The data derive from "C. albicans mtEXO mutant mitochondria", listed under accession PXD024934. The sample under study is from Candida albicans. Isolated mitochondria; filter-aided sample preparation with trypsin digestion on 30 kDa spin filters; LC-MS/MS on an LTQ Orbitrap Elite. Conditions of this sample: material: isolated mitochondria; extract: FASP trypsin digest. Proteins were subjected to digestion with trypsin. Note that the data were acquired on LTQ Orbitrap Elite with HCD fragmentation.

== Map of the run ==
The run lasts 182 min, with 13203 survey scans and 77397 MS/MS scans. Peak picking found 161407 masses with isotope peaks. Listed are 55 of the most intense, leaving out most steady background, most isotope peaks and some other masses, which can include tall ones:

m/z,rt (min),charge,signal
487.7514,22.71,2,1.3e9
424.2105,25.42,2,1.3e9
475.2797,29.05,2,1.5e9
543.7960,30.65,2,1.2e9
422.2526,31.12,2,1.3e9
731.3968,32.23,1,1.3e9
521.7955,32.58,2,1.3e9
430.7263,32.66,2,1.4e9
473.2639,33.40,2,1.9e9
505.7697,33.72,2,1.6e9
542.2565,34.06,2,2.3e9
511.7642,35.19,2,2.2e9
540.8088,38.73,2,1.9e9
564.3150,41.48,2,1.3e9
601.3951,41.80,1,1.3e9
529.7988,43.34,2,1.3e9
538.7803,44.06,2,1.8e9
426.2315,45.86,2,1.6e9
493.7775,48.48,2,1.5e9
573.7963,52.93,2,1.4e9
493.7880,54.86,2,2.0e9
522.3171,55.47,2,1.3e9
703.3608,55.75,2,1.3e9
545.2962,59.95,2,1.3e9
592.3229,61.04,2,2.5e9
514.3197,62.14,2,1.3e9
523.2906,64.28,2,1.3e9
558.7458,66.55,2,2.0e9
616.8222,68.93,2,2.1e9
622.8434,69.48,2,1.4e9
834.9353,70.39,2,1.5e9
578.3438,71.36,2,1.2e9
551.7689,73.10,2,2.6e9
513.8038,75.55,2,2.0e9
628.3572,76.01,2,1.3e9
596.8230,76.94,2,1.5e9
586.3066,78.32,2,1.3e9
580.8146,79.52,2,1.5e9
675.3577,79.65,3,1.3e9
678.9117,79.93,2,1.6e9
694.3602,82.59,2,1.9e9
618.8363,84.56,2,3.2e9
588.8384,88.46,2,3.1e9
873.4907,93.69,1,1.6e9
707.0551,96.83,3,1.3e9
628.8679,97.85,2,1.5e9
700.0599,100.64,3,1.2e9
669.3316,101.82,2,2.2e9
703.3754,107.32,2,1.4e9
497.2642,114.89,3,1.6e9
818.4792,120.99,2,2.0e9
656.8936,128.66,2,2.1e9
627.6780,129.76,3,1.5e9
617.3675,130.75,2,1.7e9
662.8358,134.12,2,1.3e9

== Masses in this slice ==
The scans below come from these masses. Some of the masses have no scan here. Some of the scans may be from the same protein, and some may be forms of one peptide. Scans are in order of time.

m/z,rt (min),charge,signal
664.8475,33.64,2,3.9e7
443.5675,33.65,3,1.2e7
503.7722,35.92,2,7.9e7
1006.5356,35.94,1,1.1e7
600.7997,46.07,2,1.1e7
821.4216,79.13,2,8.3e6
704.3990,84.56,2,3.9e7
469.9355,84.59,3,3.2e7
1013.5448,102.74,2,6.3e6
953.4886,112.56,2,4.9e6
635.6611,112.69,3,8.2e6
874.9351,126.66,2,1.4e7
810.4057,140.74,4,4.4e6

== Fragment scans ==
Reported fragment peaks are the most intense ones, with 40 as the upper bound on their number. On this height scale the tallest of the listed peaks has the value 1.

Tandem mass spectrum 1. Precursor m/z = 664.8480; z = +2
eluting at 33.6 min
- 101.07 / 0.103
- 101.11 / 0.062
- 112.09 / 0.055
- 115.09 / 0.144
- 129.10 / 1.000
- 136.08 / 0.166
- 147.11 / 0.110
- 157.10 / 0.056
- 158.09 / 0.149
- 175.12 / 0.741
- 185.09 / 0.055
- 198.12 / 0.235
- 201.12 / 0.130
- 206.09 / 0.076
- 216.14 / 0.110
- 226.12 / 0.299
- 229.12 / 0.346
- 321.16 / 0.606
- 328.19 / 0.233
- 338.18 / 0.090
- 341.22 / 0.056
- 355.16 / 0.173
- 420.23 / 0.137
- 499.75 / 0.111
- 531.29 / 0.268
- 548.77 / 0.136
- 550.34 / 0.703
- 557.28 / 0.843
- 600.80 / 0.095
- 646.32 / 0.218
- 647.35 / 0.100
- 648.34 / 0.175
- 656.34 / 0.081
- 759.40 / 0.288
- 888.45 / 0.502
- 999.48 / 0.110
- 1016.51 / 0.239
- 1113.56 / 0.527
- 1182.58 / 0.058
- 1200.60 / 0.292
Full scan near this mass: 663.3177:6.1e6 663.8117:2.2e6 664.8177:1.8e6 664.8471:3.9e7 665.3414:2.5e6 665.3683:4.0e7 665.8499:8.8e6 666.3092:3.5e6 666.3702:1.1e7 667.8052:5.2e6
Possible identities:
- KSPQEIDNLER (confidence 99%)
Source protein: Vacuolar transporter chaperone complex subunit 4 (VTC4, Q59PH5)
Identified fragments: 557.28 = y9(2+); 175.12 = y1; 1113.56 = y9; 888.45 = y7; 229.12 = internal ID; 226.12 = internal PQ; 1200.60 = y10; 759.40 = y6; 531.29 = y4; 1016.51 = y8; 198.12 = b2-18; 646.32 = y5; 355.16 = internal PQE; 158.09 = y1-17; 548.77 = y9-17(2+); 201.12 = internal ID-28; 499.75 = y8-18(2+); 216.14 = b2; 999.48 = y8-17; 101.07 = immonium Q; 600.80 = y10(2+); 656.34 = precursor-17(2+); 101.11 = a1; 1182.58 = y10-18; 157.10 = internal SP-28; 185.09 = internal SP; 112.09 = immonium R-17

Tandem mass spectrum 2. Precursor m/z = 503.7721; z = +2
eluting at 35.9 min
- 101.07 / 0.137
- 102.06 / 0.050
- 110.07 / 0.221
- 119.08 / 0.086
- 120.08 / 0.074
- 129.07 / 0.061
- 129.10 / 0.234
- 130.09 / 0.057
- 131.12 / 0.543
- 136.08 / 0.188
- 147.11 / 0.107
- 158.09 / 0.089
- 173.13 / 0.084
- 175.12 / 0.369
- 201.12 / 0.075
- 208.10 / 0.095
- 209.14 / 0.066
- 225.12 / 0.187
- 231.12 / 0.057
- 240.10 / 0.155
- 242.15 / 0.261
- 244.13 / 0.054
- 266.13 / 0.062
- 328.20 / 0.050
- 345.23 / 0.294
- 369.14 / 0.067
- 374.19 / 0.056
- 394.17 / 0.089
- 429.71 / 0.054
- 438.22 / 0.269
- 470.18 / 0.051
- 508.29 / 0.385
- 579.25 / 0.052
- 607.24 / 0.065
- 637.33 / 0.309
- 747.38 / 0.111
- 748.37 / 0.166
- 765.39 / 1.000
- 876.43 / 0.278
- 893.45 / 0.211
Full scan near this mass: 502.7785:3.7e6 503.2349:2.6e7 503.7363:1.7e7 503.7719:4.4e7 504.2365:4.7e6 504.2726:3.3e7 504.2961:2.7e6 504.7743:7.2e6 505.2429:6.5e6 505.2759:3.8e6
Possible identities:
- IQQEYGIR (confidence 99%)
Source protein: Vacuolar transporter chaperone complex subunit 4 (VTC4, Q59PH5)
Identified fragments: 765.39 = y6; 508.29 = y4; 175.12 = y1; 637.33 = y5; 345.23 = y3; 876.43 = y7-17; 438.22 = y7-18(2+); 242.15 = b2; 893.45 = y7; 136.08 = immonium Y; 225.12 = b2-17; 748.37 = y6-17; 101.07 = immonium Q; 747.38 = y6-18; 158.09 = y1-17; 374.19 = y6-18(2+); 328.20 = y3-17; 102.06 = immonium E

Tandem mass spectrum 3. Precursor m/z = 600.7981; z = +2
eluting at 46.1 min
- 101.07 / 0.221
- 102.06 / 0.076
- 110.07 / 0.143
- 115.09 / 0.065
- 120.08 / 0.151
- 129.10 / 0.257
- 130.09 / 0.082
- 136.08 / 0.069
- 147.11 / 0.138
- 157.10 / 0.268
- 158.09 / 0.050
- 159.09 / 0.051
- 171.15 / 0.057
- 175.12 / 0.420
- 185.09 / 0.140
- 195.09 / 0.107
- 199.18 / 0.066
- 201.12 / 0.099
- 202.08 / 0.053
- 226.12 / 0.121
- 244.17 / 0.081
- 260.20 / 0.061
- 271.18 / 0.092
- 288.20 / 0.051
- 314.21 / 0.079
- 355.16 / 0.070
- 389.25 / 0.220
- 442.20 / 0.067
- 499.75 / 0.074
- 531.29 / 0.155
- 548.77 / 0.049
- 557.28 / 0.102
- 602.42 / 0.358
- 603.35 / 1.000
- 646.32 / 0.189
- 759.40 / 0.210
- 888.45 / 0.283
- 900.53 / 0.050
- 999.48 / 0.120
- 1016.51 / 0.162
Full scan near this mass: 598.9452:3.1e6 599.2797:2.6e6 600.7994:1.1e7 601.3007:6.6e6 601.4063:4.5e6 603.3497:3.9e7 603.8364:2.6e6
Against scan 1, the neutral mass is about 128.10 Da lighter. Recurring here: that scan's y1, y4, y5, y6, y7, y8 and y9(2+).
Possible identities:
- SPQEIDNLER (confidence 98%)
Source protein: Vacuolar transporter chaperone complex subunit 4 (VTC4, Q59PH5)
Identified fragments: 175.12 = y1; 888.45 = y7; 157.10 = a2; 101.07 = immonium Q; 759.40 = y6; 646.32 = y5; 1016.51 = y8; 531.29 = y4; 185.09 = b2; 999.48 = y8-17; 557.28 = y9(2+); 102.06 = immonium E; 499.75 = y8-18(2+); 355.16 = internal PQE; 442.20 = b4; 158.09 = y1-17; 548.77 = y9-17(2+)

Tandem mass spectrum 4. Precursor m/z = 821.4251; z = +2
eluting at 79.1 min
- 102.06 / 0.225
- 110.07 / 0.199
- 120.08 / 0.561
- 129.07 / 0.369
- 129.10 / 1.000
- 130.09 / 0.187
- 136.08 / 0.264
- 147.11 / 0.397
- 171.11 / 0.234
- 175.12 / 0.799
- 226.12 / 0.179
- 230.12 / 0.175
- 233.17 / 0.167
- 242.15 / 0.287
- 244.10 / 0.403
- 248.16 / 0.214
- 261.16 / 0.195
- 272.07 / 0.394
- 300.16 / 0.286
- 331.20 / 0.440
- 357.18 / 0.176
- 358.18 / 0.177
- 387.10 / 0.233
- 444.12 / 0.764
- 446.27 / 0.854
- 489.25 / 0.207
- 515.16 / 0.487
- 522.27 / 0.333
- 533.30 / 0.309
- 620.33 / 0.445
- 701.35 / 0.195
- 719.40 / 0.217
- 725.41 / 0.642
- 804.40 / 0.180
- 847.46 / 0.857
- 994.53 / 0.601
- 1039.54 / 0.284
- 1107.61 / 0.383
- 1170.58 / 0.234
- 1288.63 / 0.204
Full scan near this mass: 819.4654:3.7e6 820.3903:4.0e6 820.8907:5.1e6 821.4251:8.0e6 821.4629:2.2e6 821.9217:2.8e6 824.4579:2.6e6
Possible identities:
- LQTQMGQEPPAWVR selected as M+1 (confidence 80%)
- none of these (confidence 20%)
Source protein: Vacuolar transporter chaperone complex subunit 4 (VTC4, Q59PH5), if the peptide is right
Identified fragments: 175.12 = y1; 725.41 = y6; 242.15 = b2; 1039.54 = y9; 1170.58 = y10; 102.06 = immonium E

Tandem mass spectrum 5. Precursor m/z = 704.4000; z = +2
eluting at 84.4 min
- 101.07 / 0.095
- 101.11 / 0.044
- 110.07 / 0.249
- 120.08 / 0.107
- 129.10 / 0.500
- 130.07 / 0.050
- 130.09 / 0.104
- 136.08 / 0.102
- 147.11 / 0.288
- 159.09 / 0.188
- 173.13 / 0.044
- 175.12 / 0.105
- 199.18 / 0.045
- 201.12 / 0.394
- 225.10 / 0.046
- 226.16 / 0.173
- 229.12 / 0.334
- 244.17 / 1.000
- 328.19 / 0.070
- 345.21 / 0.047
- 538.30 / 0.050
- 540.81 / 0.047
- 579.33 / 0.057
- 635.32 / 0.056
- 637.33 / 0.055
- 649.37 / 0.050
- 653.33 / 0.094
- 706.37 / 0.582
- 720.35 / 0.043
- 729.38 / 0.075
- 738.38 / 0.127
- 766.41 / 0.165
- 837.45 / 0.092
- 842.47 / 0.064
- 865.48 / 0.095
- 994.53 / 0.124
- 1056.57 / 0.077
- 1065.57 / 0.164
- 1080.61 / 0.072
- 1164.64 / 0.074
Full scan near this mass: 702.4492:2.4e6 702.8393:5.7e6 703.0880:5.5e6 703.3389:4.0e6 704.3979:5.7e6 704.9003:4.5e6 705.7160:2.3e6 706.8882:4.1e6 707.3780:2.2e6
Possible identities:
- DLVTSHLVEAVPK (confidence 99%)
Source protein: Vacuolar transporter chaperone complex subunit 4 (VTC4, Q59PH5)
Identified fragments: 244.17 = y2; 129.10 = y1-18; 201.12 = a2; 229.12 = b2; 147.11 = y1; 110.07 = immonium H; 226.16 = y2-18; 766.41 = b7; 1065.57 = b10; 994.53 = b9; 130.09 = y1-17; 865.48 = b8; 653.33 = b6; 1164.64 = b11; 1080.61 = y10; 328.19 = b3; 635.32 = b6-18; 540.81 = y10(2+); 225.10 = internal SH; 101.11 = immonium K

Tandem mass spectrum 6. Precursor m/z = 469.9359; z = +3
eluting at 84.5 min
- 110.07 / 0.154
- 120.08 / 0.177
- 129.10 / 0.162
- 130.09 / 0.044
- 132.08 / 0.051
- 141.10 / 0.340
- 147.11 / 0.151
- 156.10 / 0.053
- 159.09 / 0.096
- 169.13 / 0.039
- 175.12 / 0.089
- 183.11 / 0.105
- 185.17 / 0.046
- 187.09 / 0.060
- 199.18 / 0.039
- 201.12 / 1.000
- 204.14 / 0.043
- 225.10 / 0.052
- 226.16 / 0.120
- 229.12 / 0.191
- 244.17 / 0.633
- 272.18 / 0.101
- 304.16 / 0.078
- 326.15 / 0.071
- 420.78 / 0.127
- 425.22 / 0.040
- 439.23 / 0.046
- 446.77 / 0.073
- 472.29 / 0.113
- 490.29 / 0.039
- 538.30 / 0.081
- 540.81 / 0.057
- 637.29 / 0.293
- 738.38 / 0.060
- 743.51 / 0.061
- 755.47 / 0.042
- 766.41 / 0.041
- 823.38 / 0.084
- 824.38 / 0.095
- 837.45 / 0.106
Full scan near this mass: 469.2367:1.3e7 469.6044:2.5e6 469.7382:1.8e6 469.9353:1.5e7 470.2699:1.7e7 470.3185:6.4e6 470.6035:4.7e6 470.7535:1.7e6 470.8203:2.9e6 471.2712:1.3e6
The same neutral mass as scan 5, in a different charge state and at about the same time. Shared peaks include that scan's b2, b7, y1, y2 and y10(2+).
Possible identities:
- DLVTSHLVEAVPK (confidence 99%)
Source protein: Vacuolar transporter chaperone complex subunit 4 (VTC4, Q59PH5)
Identified fragments: 201.12 = a2; 244.17 = y2; 229.12 = b2; 129.10 = y1-18; 110.07 = immonium H; 147.11 = y1; 226.16 = y2-18; 446.77 = y8(2+); 326.15 = internal TSH; 540.81 = y10(2+); 225.10 = internal SH; 439.23 = internal TSHL; 130.09 = y1-17; 755.47 = y7; 766.41 = b7; 425.22 = internal VTSH; 490.29 = y9(2+)

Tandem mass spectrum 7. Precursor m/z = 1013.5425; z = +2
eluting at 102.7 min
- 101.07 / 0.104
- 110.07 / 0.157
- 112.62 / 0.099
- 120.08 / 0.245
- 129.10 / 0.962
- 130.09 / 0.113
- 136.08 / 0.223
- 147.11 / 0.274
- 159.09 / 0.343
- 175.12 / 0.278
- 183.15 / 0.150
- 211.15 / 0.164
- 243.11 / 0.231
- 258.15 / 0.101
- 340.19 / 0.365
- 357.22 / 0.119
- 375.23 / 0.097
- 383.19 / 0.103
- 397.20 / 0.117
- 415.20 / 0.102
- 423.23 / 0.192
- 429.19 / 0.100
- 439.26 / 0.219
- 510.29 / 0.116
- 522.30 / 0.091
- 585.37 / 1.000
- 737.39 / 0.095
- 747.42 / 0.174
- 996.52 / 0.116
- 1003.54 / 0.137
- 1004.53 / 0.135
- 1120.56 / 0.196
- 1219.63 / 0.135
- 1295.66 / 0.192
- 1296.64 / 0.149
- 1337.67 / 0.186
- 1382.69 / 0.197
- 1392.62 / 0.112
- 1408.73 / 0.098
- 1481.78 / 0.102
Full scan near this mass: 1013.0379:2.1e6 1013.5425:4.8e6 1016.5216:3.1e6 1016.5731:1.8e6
Possible identities:
- KVNQFLSGELTASQVFEK selected as M+1 (confidence 90%)
Source protein: Vacuolar transporter chaperone complex subunit 4 (VTC4, Q59PH5)
Identified fragments: 129.10 = y1-18; 147.11 = y1; 120.08 = immonium F; 1295.66 = y12; 423.23 = y3; 211.15 = b2-17; 1003.54 = b9; 1004.53 = precursor-17(2+); 130.09 = y1-17; 101.07 = immonium Q; 258.15 = y2-18; 1408.73 = y13; 737.39 = y6; 522.30 = y4

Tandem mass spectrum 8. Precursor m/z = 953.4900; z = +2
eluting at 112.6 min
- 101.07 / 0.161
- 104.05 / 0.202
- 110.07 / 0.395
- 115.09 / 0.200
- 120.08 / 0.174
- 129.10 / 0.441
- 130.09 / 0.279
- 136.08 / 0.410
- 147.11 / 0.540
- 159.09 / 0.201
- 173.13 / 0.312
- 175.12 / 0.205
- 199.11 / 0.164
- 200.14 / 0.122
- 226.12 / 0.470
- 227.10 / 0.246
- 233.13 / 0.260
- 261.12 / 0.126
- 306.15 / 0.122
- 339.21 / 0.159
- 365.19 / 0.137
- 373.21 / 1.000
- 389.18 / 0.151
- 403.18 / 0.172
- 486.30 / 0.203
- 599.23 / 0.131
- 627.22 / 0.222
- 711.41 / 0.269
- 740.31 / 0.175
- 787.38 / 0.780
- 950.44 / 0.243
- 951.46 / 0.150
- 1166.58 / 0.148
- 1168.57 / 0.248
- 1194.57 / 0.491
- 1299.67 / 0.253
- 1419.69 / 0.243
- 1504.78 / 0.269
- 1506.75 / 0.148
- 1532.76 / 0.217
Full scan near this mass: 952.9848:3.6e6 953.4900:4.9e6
Possible identities:
- RMDIGVDYPFPQLPEK selected as M+1 (confidence 90%)
Source protein: Vacuolar transporter chaperone complex subunit 4 (VTC4, Q59PH5)
Identified fragments: 373.21 = y3; 787.38 = b7; 147.11 = y1; 1194.57 = b10; 226.12 = internal PQ; 129.10 = y1-18; 136.08 = immonium Y; 130.09 = y1-17; 711.41 = y6; 1504.78 = a13; 233.13 = internal YP-28; 227.10 = internal PE; 950.44 = b8; 1419.69 = b12; 1532.76 = b13; 486.30 = y4; 104.05 = immonium M; 120.08 = immonium F; 403.18 = b3; 199.11 = internal PE-28; 101.07 = immonium Q; 339.21 = internal PQL; 1166.58 = a10; 261.12 = internal YP

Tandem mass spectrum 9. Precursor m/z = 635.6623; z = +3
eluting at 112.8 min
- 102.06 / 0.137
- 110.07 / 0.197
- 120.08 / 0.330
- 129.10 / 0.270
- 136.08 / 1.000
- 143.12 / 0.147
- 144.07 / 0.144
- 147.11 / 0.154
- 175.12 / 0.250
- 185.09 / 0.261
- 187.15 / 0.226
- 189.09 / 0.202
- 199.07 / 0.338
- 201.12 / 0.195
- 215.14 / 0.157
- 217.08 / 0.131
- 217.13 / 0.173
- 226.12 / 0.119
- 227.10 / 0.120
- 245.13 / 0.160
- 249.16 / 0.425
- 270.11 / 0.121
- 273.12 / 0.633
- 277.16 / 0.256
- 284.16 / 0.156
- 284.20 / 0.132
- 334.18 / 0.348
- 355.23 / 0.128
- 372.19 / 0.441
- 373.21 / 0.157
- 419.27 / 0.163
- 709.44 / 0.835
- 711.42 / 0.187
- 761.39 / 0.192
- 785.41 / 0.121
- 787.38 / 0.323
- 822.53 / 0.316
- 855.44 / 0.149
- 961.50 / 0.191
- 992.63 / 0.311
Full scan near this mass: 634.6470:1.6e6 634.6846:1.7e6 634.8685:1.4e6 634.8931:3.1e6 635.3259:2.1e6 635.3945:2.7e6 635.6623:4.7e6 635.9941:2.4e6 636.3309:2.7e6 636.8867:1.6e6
Possible identities:
- RMDIGVDYPFPQLPEK (confidence 90%)
Source protein: Vacuolar transporter chaperone complex subunit 4 (VTC4, Q59PH5)
Identified fragments: 136.08 = immonium Y; 120.08 = immonium F; 787.38 = b7; 129.10 = y1-18; 711.42 = y6; 373.21 = y3; 147.11 = y1; 102.06 = immonium E
Probable co-eluting peptide: YLGILPPVAVAR [z=2] - 175.12 = y1; 277.16 = b2; 334.18 = b3; 709.44 = y7; 822.53 = y8; 992.63 = y10

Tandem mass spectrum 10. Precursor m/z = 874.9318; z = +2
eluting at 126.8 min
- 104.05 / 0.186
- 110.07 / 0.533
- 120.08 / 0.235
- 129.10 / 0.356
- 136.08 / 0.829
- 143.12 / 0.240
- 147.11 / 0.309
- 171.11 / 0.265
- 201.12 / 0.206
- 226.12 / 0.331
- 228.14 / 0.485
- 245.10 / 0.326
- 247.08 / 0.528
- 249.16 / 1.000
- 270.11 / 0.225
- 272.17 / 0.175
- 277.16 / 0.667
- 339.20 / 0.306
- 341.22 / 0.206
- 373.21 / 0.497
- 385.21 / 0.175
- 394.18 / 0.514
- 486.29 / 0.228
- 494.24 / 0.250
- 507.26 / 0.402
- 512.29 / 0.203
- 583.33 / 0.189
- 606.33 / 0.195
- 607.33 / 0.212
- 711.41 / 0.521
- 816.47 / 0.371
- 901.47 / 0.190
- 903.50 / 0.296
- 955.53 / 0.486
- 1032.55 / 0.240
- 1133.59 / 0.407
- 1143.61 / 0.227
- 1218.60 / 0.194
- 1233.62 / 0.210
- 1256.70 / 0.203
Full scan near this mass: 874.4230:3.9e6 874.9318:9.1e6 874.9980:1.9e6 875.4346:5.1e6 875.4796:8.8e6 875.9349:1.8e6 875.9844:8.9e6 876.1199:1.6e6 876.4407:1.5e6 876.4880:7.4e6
Against scan 9, this peptide measures about 156.12 Da lighter. Recurring here: that scan's y1, y3 and y6.
Possible identities:
- MDIGVDYPFPQLPEK (confidence 90%)
Source protein: Vacuolar transporter chaperone complex subunit 4 (VTC4, Q59PH5)
Identified fragments: 136.08 = immonium Y; 247.08 = b2; 711.41 = y6; 373.21 = y3; 955.53 = y8; 129.10 = y1-18; 147.11 = y1; 339.20 = internal PQL; 120.08 = immonium F; 486.29 = y4; 1233.62 = y10; 583.33 = internal PFPQL; 104.05 = immonium M; 385.21 = internal DIGV
Probable co-eluting peptide: YILNLTESPIVIC[+57.0215]SK [z=2] - 277.16 = b2; 394.18 = y3; 507.26 = y4; 606.33 = y5; 816.47 = y7; 903.50 = y8; 1032.55 = y9; 1133.59 = y10

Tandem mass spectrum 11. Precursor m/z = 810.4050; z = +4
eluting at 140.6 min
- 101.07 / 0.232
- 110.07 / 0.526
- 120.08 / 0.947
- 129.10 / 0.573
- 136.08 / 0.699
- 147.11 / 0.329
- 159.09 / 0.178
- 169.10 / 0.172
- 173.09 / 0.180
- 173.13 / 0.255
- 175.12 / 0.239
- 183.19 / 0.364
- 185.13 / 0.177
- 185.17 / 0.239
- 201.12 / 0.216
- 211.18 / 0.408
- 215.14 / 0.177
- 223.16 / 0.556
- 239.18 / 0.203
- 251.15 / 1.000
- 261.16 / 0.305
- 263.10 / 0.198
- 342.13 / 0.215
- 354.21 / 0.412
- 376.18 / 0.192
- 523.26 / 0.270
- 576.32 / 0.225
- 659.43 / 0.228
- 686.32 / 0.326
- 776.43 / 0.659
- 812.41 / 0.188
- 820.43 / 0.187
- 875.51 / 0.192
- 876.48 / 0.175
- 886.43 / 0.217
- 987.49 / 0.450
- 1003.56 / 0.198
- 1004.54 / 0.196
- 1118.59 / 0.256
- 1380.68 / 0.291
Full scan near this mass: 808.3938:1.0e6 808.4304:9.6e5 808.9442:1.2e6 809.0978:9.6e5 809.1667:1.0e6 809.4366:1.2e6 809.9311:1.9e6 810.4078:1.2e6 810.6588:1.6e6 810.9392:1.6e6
Possible identities:
- HLPVLVFNADKEFEPEDSAITSIYFDNK (confidence 90%)
Source protein: Vacuolar transporter chaperone complex subunit 4 (VTC4, Q59PH5)
Identified fragments: 251.15 = b2; 120.08 = immonium F; 136.08 = immonium Y; 129.10 = y1-18; 223.16 = a2; 110.07 = immonium H; 987.49 = y8; 147.11 = y1; 686.32 = y5; 261.16 = y2; 523.26 = y4; 173.13 = internal SI-28; 659.43 = b6; 886.43 = y7; 201.12 = internal SI; 342.13 = internal PED; 263.10 = internal FD; 376.18 = y3; 820.43 = b14(2+); 215.14 = internal IT; 185.13 = internal AI

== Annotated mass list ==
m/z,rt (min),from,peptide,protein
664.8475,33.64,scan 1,KSPQEIDNLER,VTC4
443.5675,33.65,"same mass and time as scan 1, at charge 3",KSPQEIDNLER,VTC4
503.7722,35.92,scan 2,IQQEYGIR,VTC4
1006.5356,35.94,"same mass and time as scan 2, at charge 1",IQQEYGIR,VTC4
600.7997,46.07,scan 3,SPQEIDNLER,VTC4
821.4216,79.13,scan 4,LQTQMGQEPPAWVR selected as M+1 (uncertain),"VTC4, if the peptide is right"
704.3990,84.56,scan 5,DLVTSHLVEAVPK,VTC4
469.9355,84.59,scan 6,DLVTSHLVEAVPK,VTC4
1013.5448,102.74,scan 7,KVNQFLSGELTASQVFEK selected as M+1,VTC4
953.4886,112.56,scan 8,RMDIGVDYPFPQLPEK selected as M+1,VTC4
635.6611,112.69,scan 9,RMDIGVDYPFPQLPEK,VTC4
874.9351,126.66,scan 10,MDIGVDYPFPQLPEK,VTC4
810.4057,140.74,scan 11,HLPVLVFNADKEFEPEDSAITSIYFDNK,VTC4

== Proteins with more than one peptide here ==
- Scans 1, 2, 3, 5, 6, 7, 8, 9, 10 and 11: 8 peptides of Vacuolar transporter chaperone complex subunit 4 (VTC4, Q59PH5). These scans cover residues 226-253, 311-328, 335-345, 408-423, 451-463 and 498-505 of its 709 residues. Scan 4 may belong here too.